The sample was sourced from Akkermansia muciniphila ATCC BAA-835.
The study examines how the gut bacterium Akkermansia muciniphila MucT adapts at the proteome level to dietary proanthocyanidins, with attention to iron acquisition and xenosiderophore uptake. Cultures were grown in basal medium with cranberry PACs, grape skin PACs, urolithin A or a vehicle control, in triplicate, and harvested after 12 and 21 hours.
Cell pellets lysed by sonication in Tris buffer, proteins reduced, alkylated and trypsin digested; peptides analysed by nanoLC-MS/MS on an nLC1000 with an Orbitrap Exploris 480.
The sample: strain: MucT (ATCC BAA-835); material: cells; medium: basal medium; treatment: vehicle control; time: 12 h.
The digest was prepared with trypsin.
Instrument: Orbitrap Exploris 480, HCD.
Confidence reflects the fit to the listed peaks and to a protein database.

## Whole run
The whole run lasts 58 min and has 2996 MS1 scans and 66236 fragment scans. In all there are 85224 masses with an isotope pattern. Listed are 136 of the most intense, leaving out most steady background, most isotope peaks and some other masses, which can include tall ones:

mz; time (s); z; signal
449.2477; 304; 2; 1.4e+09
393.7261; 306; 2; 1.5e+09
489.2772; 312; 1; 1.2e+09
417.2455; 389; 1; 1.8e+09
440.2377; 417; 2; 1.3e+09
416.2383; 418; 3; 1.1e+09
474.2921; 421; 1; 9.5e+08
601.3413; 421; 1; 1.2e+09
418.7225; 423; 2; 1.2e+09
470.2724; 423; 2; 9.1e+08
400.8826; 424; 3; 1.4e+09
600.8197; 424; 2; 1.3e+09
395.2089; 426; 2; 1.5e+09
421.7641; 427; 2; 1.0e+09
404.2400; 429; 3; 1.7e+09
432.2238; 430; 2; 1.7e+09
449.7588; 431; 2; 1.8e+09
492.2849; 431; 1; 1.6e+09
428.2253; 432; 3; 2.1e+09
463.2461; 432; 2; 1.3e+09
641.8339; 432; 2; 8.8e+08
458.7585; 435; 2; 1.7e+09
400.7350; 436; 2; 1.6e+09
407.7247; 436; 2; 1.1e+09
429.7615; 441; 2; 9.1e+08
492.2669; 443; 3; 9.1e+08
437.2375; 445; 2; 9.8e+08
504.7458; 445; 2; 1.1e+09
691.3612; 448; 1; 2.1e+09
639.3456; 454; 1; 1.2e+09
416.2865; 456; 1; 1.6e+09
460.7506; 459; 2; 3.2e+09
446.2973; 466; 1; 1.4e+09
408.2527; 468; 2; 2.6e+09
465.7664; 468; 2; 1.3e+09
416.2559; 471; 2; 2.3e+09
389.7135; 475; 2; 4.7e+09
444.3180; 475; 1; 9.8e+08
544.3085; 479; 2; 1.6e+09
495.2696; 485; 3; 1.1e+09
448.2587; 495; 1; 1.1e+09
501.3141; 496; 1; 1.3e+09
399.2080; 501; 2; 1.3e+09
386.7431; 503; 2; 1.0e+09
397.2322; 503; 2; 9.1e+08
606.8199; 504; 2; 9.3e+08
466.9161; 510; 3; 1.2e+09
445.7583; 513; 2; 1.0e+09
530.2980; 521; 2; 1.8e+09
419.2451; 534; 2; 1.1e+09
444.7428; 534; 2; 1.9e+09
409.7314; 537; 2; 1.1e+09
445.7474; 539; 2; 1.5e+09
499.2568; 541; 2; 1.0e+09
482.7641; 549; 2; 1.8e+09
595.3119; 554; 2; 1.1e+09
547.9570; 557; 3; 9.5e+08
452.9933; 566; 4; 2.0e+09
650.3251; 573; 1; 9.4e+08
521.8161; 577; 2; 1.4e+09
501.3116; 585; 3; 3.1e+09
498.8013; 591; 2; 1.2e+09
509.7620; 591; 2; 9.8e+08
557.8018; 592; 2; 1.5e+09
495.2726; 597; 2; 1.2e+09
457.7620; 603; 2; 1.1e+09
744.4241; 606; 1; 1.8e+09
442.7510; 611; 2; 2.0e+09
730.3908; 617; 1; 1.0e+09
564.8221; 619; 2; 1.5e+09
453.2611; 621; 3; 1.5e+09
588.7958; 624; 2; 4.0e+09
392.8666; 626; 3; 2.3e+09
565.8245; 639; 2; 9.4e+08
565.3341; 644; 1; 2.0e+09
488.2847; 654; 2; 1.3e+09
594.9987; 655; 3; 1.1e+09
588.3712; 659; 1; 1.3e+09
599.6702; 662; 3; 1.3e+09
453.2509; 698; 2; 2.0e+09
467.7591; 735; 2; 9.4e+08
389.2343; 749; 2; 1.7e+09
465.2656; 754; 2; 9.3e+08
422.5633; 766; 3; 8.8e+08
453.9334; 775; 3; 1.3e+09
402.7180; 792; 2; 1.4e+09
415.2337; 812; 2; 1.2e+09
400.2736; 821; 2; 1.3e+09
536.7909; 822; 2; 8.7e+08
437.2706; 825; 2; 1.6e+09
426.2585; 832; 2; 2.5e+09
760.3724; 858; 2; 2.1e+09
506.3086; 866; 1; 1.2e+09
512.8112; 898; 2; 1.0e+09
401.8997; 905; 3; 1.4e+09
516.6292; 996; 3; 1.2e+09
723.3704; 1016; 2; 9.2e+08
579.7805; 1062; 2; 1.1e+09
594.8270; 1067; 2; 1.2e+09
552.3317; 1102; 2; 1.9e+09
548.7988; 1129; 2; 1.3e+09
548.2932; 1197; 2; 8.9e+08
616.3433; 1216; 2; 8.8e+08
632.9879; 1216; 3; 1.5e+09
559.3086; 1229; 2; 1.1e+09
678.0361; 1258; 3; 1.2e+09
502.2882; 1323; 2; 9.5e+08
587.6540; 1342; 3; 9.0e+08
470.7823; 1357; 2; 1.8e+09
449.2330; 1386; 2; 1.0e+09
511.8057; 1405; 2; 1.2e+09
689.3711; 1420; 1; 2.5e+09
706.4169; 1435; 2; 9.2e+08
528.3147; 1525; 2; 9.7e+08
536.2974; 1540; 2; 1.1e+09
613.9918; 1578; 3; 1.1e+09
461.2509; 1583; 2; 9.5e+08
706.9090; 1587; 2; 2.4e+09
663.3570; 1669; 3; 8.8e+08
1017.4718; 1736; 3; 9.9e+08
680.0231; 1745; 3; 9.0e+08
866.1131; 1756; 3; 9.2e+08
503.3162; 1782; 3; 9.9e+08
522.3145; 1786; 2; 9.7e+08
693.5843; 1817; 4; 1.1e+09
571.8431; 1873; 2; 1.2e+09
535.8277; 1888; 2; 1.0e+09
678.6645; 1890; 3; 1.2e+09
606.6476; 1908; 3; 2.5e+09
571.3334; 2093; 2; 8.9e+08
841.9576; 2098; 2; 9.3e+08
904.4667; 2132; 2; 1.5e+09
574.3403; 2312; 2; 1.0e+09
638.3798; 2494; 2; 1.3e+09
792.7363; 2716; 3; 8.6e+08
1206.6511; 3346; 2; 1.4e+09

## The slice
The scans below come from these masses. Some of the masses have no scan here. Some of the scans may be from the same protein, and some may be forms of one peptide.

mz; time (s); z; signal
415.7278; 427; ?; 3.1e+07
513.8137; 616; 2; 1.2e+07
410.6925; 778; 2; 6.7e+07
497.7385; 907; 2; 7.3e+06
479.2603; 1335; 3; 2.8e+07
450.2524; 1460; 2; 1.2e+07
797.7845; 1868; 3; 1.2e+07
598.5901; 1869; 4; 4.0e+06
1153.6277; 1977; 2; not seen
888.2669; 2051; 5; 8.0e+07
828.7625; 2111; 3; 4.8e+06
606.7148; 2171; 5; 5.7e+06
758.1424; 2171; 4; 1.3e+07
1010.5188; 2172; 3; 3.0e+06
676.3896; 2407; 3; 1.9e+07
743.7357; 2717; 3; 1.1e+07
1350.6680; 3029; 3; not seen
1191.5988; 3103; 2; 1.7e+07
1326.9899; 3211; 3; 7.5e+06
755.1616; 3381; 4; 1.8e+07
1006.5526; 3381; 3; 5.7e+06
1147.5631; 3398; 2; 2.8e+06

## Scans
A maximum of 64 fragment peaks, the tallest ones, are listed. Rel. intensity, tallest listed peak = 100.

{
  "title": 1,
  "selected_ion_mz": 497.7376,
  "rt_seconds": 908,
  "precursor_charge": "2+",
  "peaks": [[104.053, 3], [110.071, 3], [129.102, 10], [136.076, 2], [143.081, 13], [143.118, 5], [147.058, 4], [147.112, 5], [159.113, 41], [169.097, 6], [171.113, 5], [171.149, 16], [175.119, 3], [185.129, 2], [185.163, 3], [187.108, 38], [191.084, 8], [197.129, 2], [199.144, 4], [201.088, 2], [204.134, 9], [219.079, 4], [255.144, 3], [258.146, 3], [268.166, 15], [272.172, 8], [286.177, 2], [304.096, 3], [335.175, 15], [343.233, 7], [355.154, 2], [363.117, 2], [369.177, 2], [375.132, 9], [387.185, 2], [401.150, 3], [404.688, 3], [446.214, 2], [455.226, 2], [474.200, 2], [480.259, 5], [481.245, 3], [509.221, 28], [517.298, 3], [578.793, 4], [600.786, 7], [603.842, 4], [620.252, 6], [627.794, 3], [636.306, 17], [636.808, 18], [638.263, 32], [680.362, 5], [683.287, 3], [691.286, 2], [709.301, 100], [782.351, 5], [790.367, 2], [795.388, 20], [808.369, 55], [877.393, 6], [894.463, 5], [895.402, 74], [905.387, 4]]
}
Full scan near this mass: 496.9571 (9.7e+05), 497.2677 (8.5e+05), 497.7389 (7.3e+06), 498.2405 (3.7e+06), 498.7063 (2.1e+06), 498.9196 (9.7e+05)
Candidates, best first: {"VSVAEC[+71.0371]MGK": 0.90}
Source protein: Peptidase M22 glycoprotease (Amuc_1571, B2ULK5)
Marked peaks:
  709.301 y6
  895.402 y8
  808.369 y7
  159.113 a2
  187.108 b2
  638.263 y5
  509.221 y4
  268.166 b3-H2O
  335.175 y3
  129.102 y1-H2O
  375.132 internal-AEC[+71.0371]
  204.134 y2
  877.393 y8-H2O
  169.097 b2-H2O
  620.252 y5-H2O
  143.118 internal-VA-CO
  147.112 y1
  171.113 internal-VA
  404.688 y7 2+
  104.053 imm(M)
  304.096 internal-EC[+71.0371]
  258.146 internal-SVA
  355.154 y6 2+
  474.200 internal-VAEC[+71.0371]
  286.177 b3
  363.117 internal-C[+71.0371]MG
  201.088 internal-AE
  387.185 internal-SVAE
  691.286 y6-H2O

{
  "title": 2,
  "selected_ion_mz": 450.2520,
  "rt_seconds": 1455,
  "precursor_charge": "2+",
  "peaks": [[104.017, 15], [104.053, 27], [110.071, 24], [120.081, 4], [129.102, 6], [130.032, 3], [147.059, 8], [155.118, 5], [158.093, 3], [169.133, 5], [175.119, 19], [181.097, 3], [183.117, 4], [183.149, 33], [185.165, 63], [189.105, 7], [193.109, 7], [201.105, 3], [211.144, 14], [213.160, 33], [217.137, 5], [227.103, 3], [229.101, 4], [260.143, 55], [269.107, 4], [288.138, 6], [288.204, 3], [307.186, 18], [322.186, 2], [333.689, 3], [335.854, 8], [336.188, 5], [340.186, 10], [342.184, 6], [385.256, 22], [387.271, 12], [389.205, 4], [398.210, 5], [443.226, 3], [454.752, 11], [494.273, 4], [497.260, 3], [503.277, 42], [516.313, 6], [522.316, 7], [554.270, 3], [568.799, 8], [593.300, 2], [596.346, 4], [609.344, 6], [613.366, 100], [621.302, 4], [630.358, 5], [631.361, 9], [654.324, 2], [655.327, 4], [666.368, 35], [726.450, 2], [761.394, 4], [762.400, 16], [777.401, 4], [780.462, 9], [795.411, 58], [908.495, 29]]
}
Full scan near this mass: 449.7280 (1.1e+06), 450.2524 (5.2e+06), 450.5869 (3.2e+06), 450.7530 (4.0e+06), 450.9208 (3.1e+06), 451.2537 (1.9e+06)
Candidates, best first: {"QGTPLDLR": 0.70, "GIDPEVIR picked at isotope +1": 0.15}
Source protein: Alpha-2-macroglobulin family protein (CXU22_09605, A0A2N8HAL3), if the peptide is right
Marked peaks (first sequence):
  613.366 y5
  175.119 y1
  307.186 y5 2+
  516.313 y4
  158.093 a2
  288.204 y2

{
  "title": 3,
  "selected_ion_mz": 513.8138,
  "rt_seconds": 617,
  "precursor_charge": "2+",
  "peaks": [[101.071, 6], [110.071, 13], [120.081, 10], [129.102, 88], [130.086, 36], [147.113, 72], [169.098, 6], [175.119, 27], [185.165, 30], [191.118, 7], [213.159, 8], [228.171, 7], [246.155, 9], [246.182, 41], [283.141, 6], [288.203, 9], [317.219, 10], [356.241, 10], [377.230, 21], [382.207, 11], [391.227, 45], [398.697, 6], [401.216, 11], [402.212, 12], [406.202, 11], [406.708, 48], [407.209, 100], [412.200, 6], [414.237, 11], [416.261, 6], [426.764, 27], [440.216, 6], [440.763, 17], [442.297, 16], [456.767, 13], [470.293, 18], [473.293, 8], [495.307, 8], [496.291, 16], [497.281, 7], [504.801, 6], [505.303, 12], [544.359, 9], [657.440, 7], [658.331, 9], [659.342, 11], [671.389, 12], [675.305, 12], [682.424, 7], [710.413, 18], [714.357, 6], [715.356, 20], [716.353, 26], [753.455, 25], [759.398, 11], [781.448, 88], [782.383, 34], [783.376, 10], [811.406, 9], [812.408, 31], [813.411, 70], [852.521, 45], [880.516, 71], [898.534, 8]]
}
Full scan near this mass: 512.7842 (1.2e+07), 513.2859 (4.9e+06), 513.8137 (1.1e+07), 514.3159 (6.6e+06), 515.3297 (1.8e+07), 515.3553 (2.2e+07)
Candidates, best first: {"AKRPAWAVK": 0.99}
Source protein: Peptidase M22 glycoprotease (Amuc_1571, B2ULK5)
Marked peaks:
  129.102 y1-H2O
  781.448 b7
  147.113 y1
  880.516 b8
  391.227 b7 2+
  852.521 a8
  246.182 y2
  130.086 y1-NH3
  753.455 a7
  710.413 b6
  440.763 b8 2+
  505.303 precursor-NH3 2+
  671.389 y6
  356.241 b3
  317.219 y3
  228.171 y2-H2O

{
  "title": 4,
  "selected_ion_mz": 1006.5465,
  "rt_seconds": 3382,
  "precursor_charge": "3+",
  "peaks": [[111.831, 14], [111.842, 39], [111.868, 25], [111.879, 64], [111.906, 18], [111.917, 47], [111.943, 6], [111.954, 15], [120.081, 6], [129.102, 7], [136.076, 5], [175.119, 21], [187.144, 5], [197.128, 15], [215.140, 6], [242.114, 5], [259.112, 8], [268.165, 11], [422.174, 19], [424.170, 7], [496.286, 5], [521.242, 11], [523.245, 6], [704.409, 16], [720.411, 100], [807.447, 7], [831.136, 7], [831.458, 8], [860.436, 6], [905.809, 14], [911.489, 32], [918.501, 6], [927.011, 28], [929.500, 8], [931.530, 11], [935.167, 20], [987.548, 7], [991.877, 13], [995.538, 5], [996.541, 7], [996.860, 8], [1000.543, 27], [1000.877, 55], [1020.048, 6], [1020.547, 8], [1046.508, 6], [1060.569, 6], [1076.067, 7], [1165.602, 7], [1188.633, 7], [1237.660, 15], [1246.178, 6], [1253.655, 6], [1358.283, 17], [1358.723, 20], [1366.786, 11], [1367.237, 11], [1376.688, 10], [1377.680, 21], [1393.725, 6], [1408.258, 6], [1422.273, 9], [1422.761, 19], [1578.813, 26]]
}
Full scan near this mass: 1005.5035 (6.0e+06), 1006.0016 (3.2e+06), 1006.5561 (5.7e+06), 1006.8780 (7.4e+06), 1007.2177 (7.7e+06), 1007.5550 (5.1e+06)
Candidates, best first: {"LTAPGSPLLEADRAADYILSRFFPQLR": 0.90}
Source protein: Nucleoside-diphosphate sugar epimerase (Amuc_0441, B2UNG7)
Marked peaks:
  720.411 y11 2+
  1000.877 precursor-NH3 3+
  911.489 y24 3+
  927.011 y15 2+
  1000.543 precursor-H2O 3+
  1578.813 b16
  175.119 y1
  935.167 y25 3+
  1237.660 y21-NH3 2+
  197.128 b2-H2O
  268.165 b3-H2O
  1422.273 b26 2+
  1020.547 y17 2+ isotope
  1165.602 b12
  807.447 y6
  1188.633 y20-H2O 2+
  918.501 y15-NH3 2+
  1393.725 y25-NH3 2+
  215.140 b2
  120.081 imm(F)
  1246.178 y21 2+
  1020.048 y17 2+
  136.076 imm(Y)
  242.114 internal-PGS
  187.144 a2
  496.286 y4-NH3

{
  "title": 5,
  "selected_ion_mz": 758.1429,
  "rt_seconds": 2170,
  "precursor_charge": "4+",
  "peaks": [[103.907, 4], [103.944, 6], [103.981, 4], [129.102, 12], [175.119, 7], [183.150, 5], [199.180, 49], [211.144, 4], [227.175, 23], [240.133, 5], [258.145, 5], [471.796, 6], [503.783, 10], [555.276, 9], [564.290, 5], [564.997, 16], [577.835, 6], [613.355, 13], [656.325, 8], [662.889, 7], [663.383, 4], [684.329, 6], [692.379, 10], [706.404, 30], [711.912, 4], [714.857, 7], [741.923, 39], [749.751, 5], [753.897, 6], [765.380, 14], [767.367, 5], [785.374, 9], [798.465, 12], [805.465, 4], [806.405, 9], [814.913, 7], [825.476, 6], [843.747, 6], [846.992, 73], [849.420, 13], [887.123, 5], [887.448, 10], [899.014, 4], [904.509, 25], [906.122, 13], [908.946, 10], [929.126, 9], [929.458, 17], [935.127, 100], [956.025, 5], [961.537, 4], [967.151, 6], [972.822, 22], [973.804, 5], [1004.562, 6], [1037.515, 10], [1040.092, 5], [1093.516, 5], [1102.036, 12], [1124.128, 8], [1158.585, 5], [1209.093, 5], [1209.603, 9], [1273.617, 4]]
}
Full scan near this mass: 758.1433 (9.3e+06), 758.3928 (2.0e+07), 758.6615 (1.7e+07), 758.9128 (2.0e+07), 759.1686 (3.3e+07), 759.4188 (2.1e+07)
Candidates, best first: {"ILSGLETLEKEGMVTGYSDWKKQNFR": 0.99}
Source protein: Nucleoside-diphosphate sugar epimerase (Amuc_0441, B2UNG7)
Marked peaks:
  935.127 y24 3+
  199.180 a2
  227.175 b2
  972.822 y25 3+
  765.380 y12 2+
  906.122 y23 3+
  849.420 y21 3+
  613.355 b6
  1102.036 y18 2+
  503.783 y7 2+
  1037.515 y17 2+
  692.379 y5
  908.946 y15 2+
  1209.603 y20 2+ isotope
  806.405 y20 3+
  814.913 y13 2+
  175.119 y1
  714.857 y11 2+
  753.897 precursor-NH3 4+
  564.290 y4
  240.133 internal-EK-H2O
  887.123 y22 3+
  1209.093 y20 2+
  258.145 internal-EK
  1093.516 y18-NH3 2+
  1158.585 y19 2+
  1273.617 y21 2+

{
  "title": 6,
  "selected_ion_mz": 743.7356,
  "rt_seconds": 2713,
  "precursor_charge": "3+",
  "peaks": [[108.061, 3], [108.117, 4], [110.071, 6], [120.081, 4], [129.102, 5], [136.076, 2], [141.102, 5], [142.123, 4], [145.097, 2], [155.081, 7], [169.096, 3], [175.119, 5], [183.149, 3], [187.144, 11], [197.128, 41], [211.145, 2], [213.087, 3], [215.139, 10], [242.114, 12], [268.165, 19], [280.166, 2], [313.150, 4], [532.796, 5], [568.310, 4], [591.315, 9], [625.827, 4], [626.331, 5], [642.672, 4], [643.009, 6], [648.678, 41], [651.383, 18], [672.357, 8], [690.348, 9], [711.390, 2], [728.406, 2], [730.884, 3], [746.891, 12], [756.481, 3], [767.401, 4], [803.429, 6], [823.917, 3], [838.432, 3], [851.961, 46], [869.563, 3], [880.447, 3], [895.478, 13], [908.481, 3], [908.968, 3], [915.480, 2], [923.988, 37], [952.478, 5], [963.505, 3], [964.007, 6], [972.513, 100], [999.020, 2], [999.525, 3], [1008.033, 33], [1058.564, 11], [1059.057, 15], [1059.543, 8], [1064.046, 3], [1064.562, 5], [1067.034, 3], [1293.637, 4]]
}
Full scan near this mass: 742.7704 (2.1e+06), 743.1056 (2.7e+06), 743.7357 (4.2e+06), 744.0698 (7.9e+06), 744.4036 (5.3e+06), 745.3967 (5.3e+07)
Against scan 4, this peptide measures about 788.43 Da lighter. The peaks in common include scan 4's b2 and y1. Shifted by that mass, divided by the ion's charge: that scan's y15 2+ to 532.796 (y9 2+ here), y17 2+ to 625.827 (y11 2+ here), y21 2+ to 851.961 (y15 2+ here), y24 3+ to 648.678 (y18 3+ here), y25 3+ to 672.357 (y19 3+ here).
Candidates, best first: {"LTAPGSPLLEADRAADYILSR": 0.99}
Source protein: Nucleoside-diphosphate sugar epimerase (Amuc_0441, B2UNG7)
Marked peaks:
  972.513 y18 2+
  851.961 y15 2+
  648.678 y18 3+
  197.128 b2-H2O
  923.988 y17 2+
  1008.033 y19 2+
  268.165 b3-H2O
  651.383 y5
  1059.057 y20 2+ isotope
  895.478 y16 2+
  746.891 y13 2+
  242.114 internal-PGS
  187.144 a2
  1058.564 y20 2+
  215.139 b2
  690.348 y12 2+
  672.357 y19 3+
  155.081 internal-PG
  964.007 y18-NH3 2+
  803.429 y14 2+
  532.796 y9 2+
  175.119 y1
  626.331 y11 2+ isotope
  141.102 internal-AP-CO
  625.827 y11 2+
  313.150 internal-APGS
  999.525 y19-NH3 2+
  963.505 y18-H2O 2+
  169.096 internal-AP
  183.149 internal-PL-CO
  908.481 y8
  211.145 internal-PL
  136.076 imm(Y)
  915.480 y17-NH3 2+
  999.020 y19-H2O 2+

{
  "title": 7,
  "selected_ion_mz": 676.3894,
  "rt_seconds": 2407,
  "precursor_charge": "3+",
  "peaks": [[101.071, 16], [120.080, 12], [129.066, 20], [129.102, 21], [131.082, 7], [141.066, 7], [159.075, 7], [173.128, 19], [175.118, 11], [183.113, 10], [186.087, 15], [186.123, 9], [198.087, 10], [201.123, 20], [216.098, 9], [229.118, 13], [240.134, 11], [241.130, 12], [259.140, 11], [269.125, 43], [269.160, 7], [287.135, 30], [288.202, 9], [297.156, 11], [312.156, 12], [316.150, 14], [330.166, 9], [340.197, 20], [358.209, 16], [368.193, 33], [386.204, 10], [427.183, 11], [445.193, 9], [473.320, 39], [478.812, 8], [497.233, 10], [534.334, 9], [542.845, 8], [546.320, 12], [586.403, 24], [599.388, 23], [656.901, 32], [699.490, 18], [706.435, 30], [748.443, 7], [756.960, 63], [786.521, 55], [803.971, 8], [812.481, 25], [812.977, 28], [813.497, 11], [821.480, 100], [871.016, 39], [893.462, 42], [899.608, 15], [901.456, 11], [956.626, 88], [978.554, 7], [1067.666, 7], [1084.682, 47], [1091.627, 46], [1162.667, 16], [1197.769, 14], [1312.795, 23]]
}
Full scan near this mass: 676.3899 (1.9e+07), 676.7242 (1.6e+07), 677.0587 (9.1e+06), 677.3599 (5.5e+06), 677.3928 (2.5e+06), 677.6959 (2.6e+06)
Candidates, best first: {"AGGTVETVDLQGLSLLGKIR": 0.99}
Source protein: Nucleoside-diphosphate sugar epimerase (Amuc_0441, B2UNG7)
Marked peaks:
  821.480 y15 2+
  956.626 y9
  756.960 y14 2+
  786.521 y7
  1084.682 y10
  269.125 b4-H2O
  473.320 y4
  871.016 y16 2+
  368.193 b5-H2O
  656.901 y12 2+
  287.135 b4
  706.435 y13 2+
  812.977 y15-H2O 2+ isotope
  812.481 y15-H2O 2+
  586.403 y5
  599.388 y11 2+
  1312.795 y12
  201.123 internal-TV
  129.066 b2
  173.128 internal-TV-CO
  699.490 y6
  101.071 a2
  358.209 a5
  899.608 y8
  186.087 b3
  1197.769 y11
  316.150 internal-TVD
  229.118 internal-VE
  312.156 internal-TVE-H2O
  175.118 y1
  259.140 a4
  497.233 b6-H2O
  183.113 internal-TV-H2O
  386.204 b5
  198.087 internal-GGT-H2O
  288.202 y2
  216.098 internal-GGT
  445.193 internal-ETVD
  186.123 internal-GK
  330.166 internal-TVE
  534.334 y10-NH3 2+
  542.845 y10 2+
  478.812 y9 2+
  978.554 y19 2+
  159.075 internal-GT
  1067.666 y10-NH3
  141.066 internal-GT-H2O
  131.082 internal-GT-CO
  748.443 y14-NH3 2+

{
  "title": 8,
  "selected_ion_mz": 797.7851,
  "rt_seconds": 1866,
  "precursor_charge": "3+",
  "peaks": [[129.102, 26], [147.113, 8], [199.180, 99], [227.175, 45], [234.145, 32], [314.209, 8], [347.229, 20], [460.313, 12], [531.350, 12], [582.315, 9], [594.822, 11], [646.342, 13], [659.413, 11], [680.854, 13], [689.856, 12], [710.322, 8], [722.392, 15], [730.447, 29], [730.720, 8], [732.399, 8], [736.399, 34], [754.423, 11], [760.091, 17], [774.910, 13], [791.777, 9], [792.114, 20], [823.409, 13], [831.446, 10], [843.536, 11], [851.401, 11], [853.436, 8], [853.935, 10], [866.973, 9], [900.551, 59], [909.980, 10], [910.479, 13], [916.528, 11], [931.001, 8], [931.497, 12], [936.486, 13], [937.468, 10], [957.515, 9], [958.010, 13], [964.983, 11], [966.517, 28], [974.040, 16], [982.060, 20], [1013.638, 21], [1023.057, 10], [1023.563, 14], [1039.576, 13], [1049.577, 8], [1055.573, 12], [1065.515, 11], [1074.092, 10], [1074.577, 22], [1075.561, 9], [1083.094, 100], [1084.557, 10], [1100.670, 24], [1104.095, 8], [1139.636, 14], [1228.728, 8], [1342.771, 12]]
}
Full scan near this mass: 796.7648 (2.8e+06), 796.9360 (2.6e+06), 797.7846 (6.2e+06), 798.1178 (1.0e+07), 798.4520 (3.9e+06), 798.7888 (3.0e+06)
Candidates, best first: {"ILSDGKQGHLNQSLGLAQALISK": 0.99}
Source protein: Nucleoside-diphosphate sugar epimerase (Amuc_0441, B2UNG7)
Marked peaks:
  1083.094 y21 2+
  199.180 a2
  900.551 y9
  227.175 b2
  234.145 y2
  730.447 y7
  966.517 b19 2+
  129.102 y1-H2O
  1100.670 y11
  1074.577 y21-NH3 2+
  1013.638 y10
  982.060 y19 2+
  792.114 precursor-NH3 3+
  347.229 y3
  760.091 y22 3+
  722.392 y21 3+
  1139.636 y22 2+
  1023.563 b20 2+ isotope
  646.342 b12 2+
  774.910 b15 2+
  680.854 b13-H2O 2+
  958.010 b19-NH3 2+
  1039.576 y20 2+
  936.486 b9
  1342.771 y13
  689.856 b13 2+
  460.313 y4
  931.497 b18 2+ isotope
  531.350 y5
  659.413 y6
  843.536 y8
  831.446 b16 2+
  1023.057 b20 2+
  1074.092 y21-H2O 2+
  791.777 precursor-H2O 3+
  582.315 b11 2+
  866.973 b17 2+
  957.515 b19-H2O 2+
  1228.728 y12
  147.113 y1
  931.001 b18 2+
  1049.577 b10
  314.209 b3

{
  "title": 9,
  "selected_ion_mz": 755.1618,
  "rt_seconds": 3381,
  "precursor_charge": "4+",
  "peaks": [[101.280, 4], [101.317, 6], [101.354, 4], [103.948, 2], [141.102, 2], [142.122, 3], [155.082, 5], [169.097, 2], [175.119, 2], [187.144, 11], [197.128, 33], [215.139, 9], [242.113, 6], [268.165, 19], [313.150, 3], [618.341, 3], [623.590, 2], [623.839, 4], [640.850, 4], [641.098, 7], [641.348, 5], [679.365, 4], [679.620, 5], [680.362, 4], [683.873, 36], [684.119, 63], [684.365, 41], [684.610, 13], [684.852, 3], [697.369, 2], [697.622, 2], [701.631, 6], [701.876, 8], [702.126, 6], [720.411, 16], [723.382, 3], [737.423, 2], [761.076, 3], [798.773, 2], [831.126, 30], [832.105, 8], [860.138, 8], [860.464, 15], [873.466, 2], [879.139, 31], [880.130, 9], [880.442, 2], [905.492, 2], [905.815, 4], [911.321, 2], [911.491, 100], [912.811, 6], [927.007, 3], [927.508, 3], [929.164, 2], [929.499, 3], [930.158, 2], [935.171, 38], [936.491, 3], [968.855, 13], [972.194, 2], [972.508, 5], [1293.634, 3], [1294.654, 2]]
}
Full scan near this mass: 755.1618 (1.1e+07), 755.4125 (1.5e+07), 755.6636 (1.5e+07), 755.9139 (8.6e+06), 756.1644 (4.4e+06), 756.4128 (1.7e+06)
The same neutral mass as scan 4, in a different charge state and at about the same time. Shared peaks include that scan's b2, y1, y11 2+, y15 2+, y24 3+ and y25 3+.
Candidates, best first: {"LTAPGSPLLEADRAADYILSRFFPQLR": 0.99}
Source protein: Nucleoside-diphosphate sugar epimerase (Amuc_0441, B2UNG7)
Marked peaks:
  911.491 y24 3+
  684.119 y24 4+ isotope
  684.365 y24 4+ 2nd isotope
  935.171 y25 3+
  683.873 y24 4+
  197.128 b2-H2O
  879.139 y23 3+
  831.126 y21 3+
  268.165 b3-H2O
  720.411 y11 2+
  684.610 y24 4+ 3rd isotope
  968.855 y26 3+
  187.144 a2
  215.139 b2
  860.138 y22 3+
  701.876 y25 4+ isotope
  702.126 y25 4+ 2nd isotope
  242.113 internal-PGS
  701.631 y25 4+
  155.082 internal-PG
  680.362 y17 3+
  761.076 y19 3+
  927.508 y15 2+ isotope
  313.150 internal-APGS
  618.341 y15 3+
  927.007 y15 2+
  723.382 y18 3+
  141.102 internal-AP-CO
  737.423 b8
  798.773 y20 3+
  169.097 internal-AP
  175.119 y1

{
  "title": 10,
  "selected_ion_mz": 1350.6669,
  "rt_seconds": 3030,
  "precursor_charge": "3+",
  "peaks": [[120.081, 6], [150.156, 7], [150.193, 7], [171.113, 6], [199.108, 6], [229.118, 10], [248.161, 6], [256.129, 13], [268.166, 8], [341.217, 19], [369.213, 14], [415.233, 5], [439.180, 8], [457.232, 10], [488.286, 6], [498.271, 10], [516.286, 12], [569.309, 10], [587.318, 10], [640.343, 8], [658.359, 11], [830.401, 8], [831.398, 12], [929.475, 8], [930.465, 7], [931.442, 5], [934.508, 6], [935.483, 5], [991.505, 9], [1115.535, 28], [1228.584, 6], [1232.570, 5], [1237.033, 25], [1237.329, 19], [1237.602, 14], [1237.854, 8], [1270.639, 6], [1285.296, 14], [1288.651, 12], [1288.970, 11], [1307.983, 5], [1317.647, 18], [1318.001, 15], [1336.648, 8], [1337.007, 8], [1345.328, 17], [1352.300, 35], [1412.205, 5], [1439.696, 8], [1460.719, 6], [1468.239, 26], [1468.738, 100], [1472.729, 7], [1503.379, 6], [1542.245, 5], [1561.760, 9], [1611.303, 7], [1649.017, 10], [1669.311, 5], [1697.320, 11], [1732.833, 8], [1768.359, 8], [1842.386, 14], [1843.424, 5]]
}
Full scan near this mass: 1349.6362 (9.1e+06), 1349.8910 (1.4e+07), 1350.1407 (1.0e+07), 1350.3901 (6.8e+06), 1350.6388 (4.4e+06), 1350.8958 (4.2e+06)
Candidates, best first: {"TPGLFAAGDVADPHYRQAISSAGMGC[+71.0371]SAAIEAERYLLGL": 0.25}
Source protein: Thioredoxin reductase (Amuc_1269, B2URK9), if the peptide is right
Marked peaks:
  1115.535 b12
  1468.239 y27 2+
  341.217 a4
  369.213 b4
  256.129 b3
  516.286 b5
  658.359 b7
  498.271 b5-H2O
  569.309 b6-H2O
  587.318 b6
  457.232 internal-HYR
  830.401 b9
  640.343 b7-H2O
  268.166 internal-PGL
  929.475 b10
  171.113 a2
  488.286 a5
  120.081 imm(F)
  199.108 b2
  415.233 internal-PGLF

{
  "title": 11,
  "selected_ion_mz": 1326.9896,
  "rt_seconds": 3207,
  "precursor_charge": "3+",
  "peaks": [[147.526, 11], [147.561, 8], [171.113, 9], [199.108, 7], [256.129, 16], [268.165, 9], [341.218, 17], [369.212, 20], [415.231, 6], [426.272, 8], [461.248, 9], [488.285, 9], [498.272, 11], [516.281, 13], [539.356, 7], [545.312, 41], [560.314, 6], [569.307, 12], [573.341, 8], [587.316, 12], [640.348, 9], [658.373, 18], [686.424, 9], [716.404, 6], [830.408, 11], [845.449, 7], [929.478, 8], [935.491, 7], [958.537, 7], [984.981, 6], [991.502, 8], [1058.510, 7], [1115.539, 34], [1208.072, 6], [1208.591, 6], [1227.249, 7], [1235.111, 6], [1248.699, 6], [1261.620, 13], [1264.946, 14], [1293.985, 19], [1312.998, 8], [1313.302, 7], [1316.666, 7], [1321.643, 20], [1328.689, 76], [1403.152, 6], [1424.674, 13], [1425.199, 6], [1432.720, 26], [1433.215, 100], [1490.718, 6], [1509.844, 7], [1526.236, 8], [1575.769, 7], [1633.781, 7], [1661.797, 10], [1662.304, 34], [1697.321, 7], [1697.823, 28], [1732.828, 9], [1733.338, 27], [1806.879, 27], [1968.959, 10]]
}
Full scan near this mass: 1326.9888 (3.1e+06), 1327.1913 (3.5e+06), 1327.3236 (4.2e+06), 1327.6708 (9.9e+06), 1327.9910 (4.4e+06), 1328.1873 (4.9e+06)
Candidates, best first: {"TPGLFAAGDVADPHYRQAISSAGMGCSAAIEAERYLLGL": 0.60}
Source protein: Thioredoxin reductase (Amuc_1269, B2URK9), if the peptide is right
Marked peaks:
  1115.539 b12
  1806.879 y18-H2O
  1432.720 y27 2+
  369.212 b4
  341.218 a4
  256.129 b3
  516.281 b5
  569.307 b6-H2O
  587.316 b6
  830.408 b9
  498.272 b5-H2O
  268.165 internal-PGL
  171.113 a2
  488.285 a5
  640.348 b7-H2O
  929.478 b10
  199.108 b2
  415.231 internal-PGLF
Probably mixed in: MNIGVLNSGGDSPGLNAVIEGVVGAASR/2 at m/z 1327.69, with y5 461.248, y6 560.314, y8 716.404, y9 845.449, y10 958.537, y16 1509.844

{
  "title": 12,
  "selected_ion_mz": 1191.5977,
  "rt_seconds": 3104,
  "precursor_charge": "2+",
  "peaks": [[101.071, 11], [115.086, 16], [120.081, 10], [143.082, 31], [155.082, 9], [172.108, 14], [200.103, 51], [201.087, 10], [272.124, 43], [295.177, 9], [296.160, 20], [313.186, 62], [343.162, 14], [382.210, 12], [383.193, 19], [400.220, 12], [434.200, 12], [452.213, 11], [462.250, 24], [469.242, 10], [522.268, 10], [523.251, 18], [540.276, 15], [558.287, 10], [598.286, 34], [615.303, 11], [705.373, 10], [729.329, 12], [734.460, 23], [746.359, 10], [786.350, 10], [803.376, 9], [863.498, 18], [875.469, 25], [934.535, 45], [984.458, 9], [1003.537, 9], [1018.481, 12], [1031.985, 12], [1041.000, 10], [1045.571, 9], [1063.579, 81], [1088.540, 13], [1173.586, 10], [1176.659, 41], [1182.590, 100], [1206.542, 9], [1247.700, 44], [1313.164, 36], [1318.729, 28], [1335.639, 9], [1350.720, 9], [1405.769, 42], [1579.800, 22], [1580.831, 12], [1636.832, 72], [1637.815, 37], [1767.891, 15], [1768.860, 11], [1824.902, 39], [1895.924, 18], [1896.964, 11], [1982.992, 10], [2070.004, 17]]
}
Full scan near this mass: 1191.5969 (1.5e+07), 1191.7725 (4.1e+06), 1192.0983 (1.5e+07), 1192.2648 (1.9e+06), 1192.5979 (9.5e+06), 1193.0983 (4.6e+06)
Candidates, best first: {"QAISSAGMGC[+71.0371]SAAIEAERYLLGL": 0.90}
Source protein: Thioredoxin reductase (Amuc_1269, B2URK9)
Marked peaks:
  1182.590 precursor-H2O 2+
  1063.579 y9
  1636.832 y15
  313.186 b3
  200.103 b2
  934.535 y8
  1247.700 y11
  1405.769 y13
  1176.659 y10
  1824.902 y17
  598.286 b7-NH3
  143.082 internal-AA
  1318.729 y12
  734.460 y6
  1579.800 y14
  296.160 b3-NH3
  383.193 b4-NH3
  1895.924 y18
  863.498 y7
  2070.004 y20
  115.086 internal-AA-CO
  1767.891 y16
  540.276 b6-H2O
  172.108 a2
  1088.540 b21-H2O 2+
  729.329 b8-NH3
  400.220 b4
  1031.985 b20-H2O 2+
  382.210 b4-H2O
  101.071 a1
  615.303 b7
  558.287 b6
  1982.992 y19
  201.087 internal-EA
  746.359 b8
  1041.000 b20 2+
  786.350 b9-NH3
  469.242 b5-H2O
  803.376 b9
  295.177 b3-H2O
  984.458 b19 2+
  1206.542 b13
  1045.571 y9-H2O

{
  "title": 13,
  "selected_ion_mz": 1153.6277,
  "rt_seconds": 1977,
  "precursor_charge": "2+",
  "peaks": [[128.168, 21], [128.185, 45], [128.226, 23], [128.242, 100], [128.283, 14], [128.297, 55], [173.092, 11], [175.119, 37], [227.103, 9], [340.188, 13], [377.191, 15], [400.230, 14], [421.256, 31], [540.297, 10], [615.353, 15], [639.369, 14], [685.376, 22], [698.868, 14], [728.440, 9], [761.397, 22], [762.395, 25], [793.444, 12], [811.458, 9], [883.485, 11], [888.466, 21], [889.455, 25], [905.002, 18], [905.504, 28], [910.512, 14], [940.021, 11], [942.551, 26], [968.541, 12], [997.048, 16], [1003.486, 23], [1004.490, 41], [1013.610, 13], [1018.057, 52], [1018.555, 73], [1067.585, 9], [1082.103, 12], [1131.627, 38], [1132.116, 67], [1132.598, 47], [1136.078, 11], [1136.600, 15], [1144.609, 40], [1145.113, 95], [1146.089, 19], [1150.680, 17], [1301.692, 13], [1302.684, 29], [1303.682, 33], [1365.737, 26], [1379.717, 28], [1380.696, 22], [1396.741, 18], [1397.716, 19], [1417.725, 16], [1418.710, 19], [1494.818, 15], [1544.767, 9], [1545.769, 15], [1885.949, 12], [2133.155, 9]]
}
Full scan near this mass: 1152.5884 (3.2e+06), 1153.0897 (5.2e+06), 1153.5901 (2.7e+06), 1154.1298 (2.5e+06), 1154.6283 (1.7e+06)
Candidates, best first: {"TAVPELTVVPVEETRPGWVAR": 0.90}
Source protein: Nucleoside-diphosphate sugar epimerase (Amuc_0441, B2UNG7)
Marked peaks:
  1145.113 precursor-NH3 2+
  1018.555 y18 2+ isotope
  1018.057 y18 2+
  1144.609 precursor-H2O 2+
  175.119 y1
  905.504 y16 2+ isotope
  1379.717 y12-NH3
  685.376 y6
  888.466 b17 2+
  1396.741 y12
  905.002 y16 2+
  698.868 y12 2+
  910.512 b9
  639.369 internal-PELTVV
  340.188 internal-PEL
  793.444 b8-H2O
  173.092 b2
  811.458 b8
  1067.585 y19 2+
Probably mixed in: GYRPVSIDDAGVALEPAGDFVR/2 at m/z 1152.59, with b3 377.191, y3 421.256, y7 761.397, b9 1003.486

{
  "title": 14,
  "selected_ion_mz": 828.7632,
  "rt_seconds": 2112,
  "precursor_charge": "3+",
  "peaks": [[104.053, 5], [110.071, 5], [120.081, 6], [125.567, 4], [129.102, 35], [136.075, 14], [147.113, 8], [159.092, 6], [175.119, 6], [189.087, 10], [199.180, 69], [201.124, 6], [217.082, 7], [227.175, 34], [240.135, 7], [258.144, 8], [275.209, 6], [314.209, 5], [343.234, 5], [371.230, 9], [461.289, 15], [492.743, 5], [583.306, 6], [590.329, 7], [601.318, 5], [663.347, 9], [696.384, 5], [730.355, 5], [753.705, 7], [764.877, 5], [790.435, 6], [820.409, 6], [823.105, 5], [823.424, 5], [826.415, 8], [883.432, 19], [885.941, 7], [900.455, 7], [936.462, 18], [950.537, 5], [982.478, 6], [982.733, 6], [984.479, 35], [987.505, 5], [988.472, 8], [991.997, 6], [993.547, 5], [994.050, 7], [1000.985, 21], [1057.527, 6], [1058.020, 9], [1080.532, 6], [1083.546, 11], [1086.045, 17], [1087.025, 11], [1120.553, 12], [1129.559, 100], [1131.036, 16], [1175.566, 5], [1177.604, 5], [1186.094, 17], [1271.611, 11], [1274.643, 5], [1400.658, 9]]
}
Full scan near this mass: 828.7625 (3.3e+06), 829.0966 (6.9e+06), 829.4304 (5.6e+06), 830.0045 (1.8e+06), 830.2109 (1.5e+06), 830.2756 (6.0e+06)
Compared with scan 5, this peptide measures about 545.27 Da lighter. Shared peaks include that scan's b2. Moved by the same mass, divided by the ion's charge: that scan's y12 2+ to 492.743 (y8 2+ here), y17 2+ to 764.877 (y13 2+ here), y19 2+ to 885.941 (y15 2+ here), y20 2+ to 936.462 (y16 2+ here), y21 2+ to 1000.985 (y17 2+ here).
Candidates, best first: {"ILSGLETLEKEGMVTGYSDWKK": 0.99}
Source protein: Nucleoside-diphosphate sugar epimerase (Amuc_0441, B2UNG7)
Marked peaks:
  1129.559 y20 2+
  199.180 a2
  129.102 y1-H2O
  984.479 y8
  227.175 b2
  1000.985 y17 2+
  883.432 y7
  936.462 y16 2+
  1186.094 y21 2+
  1086.045 y19 2+
  461.289 y3
  136.075 imm(Y)
  1120.553 y20-H2O 2+
  1083.546 y9
  1271.611 y11
  663.347 y5
  371.230 b4
  1058.020 y18 2+ isotope
  1400.658 y12
  826.415 y6
  147.113 y1
  258.144 internal-EK
  885.941 y15 2+
  240.135 internal-EK-H2O
  275.209 y2
  159.092 imm(W)
  1057.527 y18 2+
  201.124 internal-LS
  764.877 y13 2+
  314.209 b3
  492.743 y8 2+
  343.234 a4
  104.053 imm(M)

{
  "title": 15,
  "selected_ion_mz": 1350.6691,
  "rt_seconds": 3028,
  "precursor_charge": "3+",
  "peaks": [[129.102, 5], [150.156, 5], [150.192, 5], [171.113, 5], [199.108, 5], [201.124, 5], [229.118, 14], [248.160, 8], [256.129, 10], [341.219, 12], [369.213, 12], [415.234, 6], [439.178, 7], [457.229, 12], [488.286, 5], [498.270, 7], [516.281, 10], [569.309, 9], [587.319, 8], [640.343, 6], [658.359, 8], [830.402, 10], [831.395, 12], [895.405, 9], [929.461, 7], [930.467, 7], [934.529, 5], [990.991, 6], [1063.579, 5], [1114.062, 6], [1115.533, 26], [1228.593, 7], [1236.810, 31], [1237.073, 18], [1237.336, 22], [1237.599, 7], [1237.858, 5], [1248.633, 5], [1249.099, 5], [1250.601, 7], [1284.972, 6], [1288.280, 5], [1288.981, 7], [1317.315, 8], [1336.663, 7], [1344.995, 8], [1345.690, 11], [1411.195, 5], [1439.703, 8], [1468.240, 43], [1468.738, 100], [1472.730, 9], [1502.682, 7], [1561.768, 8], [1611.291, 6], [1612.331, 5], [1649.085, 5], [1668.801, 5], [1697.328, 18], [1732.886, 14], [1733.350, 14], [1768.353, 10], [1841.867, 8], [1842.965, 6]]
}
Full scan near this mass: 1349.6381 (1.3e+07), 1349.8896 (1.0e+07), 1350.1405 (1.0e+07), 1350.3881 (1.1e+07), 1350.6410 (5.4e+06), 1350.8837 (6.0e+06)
Candidates, best first: {"TPGLFAAGDVADPHYRQAISSAGMGC[+71.0371]SAAIEAERYLLGL": 0.30}
Source protein: Thioredoxin reductase (Amuc_1269, B2URK9), if the peptide is right
Marked peaks:
  1468.738 y27 2+ isotope
  1468.240 y27 2+
  1115.533 b12
  369.213 b4
  457.229 internal-HYR
  341.219 a4
  516.281 b5
  256.129 b3
  830.402 b9
  569.309 b6-H2O
  587.319 b6
  1344.995 precursor-NH3 3+
  658.359 b7
  498.270 b5-H2O
  930.467 b10 isotope
  929.461 b10
  990.991 b19 2+
  640.343 b7-H2O
  415.234 internal-PGLF
  934.529 y8
  1063.579 y9
  1668.801 b16
  1411.195 y26-NH3 2+
  488.286 a5
  199.108 b2
  171.113 a2

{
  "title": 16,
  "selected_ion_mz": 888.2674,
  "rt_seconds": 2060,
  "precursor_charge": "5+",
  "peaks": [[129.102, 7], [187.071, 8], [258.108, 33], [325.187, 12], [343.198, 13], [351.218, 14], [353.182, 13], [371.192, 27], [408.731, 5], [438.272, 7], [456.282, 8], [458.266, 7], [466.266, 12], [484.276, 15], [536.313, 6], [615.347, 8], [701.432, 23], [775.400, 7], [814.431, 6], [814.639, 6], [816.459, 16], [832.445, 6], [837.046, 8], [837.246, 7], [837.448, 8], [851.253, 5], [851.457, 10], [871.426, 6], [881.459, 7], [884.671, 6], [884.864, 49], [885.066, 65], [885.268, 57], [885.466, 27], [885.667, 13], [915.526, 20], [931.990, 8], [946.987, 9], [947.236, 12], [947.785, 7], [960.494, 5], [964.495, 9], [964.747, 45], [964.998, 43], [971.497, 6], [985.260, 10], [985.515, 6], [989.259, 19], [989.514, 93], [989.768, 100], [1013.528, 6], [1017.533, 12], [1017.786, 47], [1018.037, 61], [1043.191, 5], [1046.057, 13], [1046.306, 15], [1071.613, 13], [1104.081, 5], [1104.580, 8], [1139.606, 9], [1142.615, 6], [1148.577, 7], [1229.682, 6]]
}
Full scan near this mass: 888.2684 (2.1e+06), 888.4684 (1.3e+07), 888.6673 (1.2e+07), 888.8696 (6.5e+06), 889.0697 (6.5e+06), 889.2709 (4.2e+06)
Candidates, best first: unknown

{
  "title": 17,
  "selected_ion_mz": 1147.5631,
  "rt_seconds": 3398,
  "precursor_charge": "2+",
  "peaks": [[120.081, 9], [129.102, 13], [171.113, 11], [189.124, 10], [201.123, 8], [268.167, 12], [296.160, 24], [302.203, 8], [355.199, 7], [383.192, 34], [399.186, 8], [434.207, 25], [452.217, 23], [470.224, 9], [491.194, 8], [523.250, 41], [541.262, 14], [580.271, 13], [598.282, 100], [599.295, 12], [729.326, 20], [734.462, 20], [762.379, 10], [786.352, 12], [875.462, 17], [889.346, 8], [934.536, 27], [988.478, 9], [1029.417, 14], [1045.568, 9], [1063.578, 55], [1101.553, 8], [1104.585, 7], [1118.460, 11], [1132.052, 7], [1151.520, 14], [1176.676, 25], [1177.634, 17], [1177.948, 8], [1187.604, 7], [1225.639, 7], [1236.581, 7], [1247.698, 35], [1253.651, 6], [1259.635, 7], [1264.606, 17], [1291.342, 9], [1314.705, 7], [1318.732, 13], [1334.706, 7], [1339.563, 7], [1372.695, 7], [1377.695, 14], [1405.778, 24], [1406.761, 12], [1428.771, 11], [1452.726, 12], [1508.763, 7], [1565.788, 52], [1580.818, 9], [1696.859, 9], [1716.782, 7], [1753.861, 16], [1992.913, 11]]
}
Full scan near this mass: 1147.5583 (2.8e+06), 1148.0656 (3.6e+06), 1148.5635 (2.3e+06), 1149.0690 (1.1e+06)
Compared with scan 12, this peptide measures about 88.07 Da lighter. Shared peaks include that scan's y6, y8, y9, y10, y11, y12 and y13. Moved by the same mass: scan 12's b6 to 470.224 (b5 here), b13 to 1118.460.
Candidates, best first: {"[-17.0265]-QAISSAGMGCSAAIEAERYLLGL": 0.99}
Source protein: Thioredoxin reductase (Amuc_1269, B2URK9)
Marked peaks:
  598.282 b7
  1063.578 y9
  1565.788 y15
  523.250 b6-H2O
  1247.698 y11
  383.192 b4
  934.536 y8
  1176.676 y10
  296.160 b3
  1405.778 y13
  452.217 b5-H2O
  729.326 b8
  734.462 y6
  1753.861 y17
  541.262 b6
  1029.417 b12-H2O
  1318.732 y12
  580.271 b7-H2O
  786.352 b9
  268.167 a3
  1118.460 b13
  171.113 y2-H2O
  1992.913 b20
  189.124 y2
  1045.568 y9-H2O
  470.224 b5
  1696.859 y16
  889.346 b10
  302.203 y3
  201.123 internal-IS
  355.199 a4
  1508.763 y14
  1716.782 b18

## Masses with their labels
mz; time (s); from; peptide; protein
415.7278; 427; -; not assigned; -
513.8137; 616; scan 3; AKRPAWAVK; Peptidase M22 glycoprotease (B2ULK5)
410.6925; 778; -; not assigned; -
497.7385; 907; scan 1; VSVAEC[+71.0371]MGK; Peptidase M22 glycoprotease (B2ULK5)
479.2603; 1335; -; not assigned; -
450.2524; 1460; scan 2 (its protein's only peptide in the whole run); QGTPLDLR (uncertain); Alpha-2-macroglobulin family protein (A0A2N8HAL3), if the peptide is right (rests on one peptide)
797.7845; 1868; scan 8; ILSDGKQGHLNQSLGLAQALISK; Nucleoside-diphosphate sugar epimerase (B2UNG7)
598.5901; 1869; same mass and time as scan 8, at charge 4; ILSDGKQGHLNQSLGLAQALISK; Nucleoside-diphosphate sugar epimerase (B2UNG7)
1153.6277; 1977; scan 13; TAVPELTVVPVEETRPGWVAR; Nucleoside-diphosphate sugar epimerase (B2UNG7)
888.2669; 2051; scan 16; not assigned; -
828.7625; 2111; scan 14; ILSGLETLEKEGMVTGYSDWKK; Nucleoside-diphosphate sugar epimerase (B2UNG7)
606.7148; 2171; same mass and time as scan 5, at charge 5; ILSGLETLEKEGMVTGYSDWKKQNFR; Nucleoside-diphosphate sugar epimerase (B2UNG7)
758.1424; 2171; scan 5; ILSGLETLEKEGMVTGYSDWKKQNFR; Nucleoside-diphosphate sugar epimerase (B2UNG7)
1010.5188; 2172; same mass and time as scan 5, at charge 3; ILSGLETLEKEGMVTGYSDWKKQNFR; Nucleoside-diphosphate sugar epimerase (B2UNG7)
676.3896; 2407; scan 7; AGGTVETVDLQGLSLLGKIR; Nucleoside-diphosphate sugar epimerase (B2UNG7)
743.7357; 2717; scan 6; LTAPGSPLLEADRAADYILSR; Nucleoside-diphosphate sugar epimerase (B2UNG7)
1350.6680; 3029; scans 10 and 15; TPGLFAAGDVADPHYRQAISSAGMGC[+71.0371]SAAIEAERYLLGL (only a guess); Thioredoxin reductase (B2URK9), if the peptide is right
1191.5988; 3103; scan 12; QAISSAGMGC[+71.0371]SAAIEAERYLLGL; Thioredoxin reductase (B2URK9)
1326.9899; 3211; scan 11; TPGLFAAGDVADPHYRQAISSAGMGCSAAIEAERYLLGL (uncertain); Thioredoxin reductase (B2URK9), if the peptide is right
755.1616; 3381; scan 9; LTAPGSPLLEADRAADYILSRFFPQLR; Nucleoside-diphosphate sugar epimerase (B2UNG7)
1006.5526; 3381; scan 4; LTAPGSPLLEADRAADYILSRFFPQLR; Nucleoside-diphosphate sugar epimerase (B2UNG7)
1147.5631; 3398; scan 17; [-17.0265]-QAISSAGMGCSAAIEAERYLLGL; Thioredoxin reductase (B2URK9)

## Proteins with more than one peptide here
- Scans 1 and 3: 2 peptides of Peptidase M22 glycoprotease (Amuc_1571, B2ULK5). These scans cover residues 141-149 and 213-221 of its 222 residues.
- Scans 4, 5, 6, 7, 8, 9, 13 and 14: 7 peptides of Nucleoside-diphosphate sugar epimerase (Amuc_0441, B2UNG7). These scans cover residues 5-47, 189-209 and 253-305 of its 307 residues.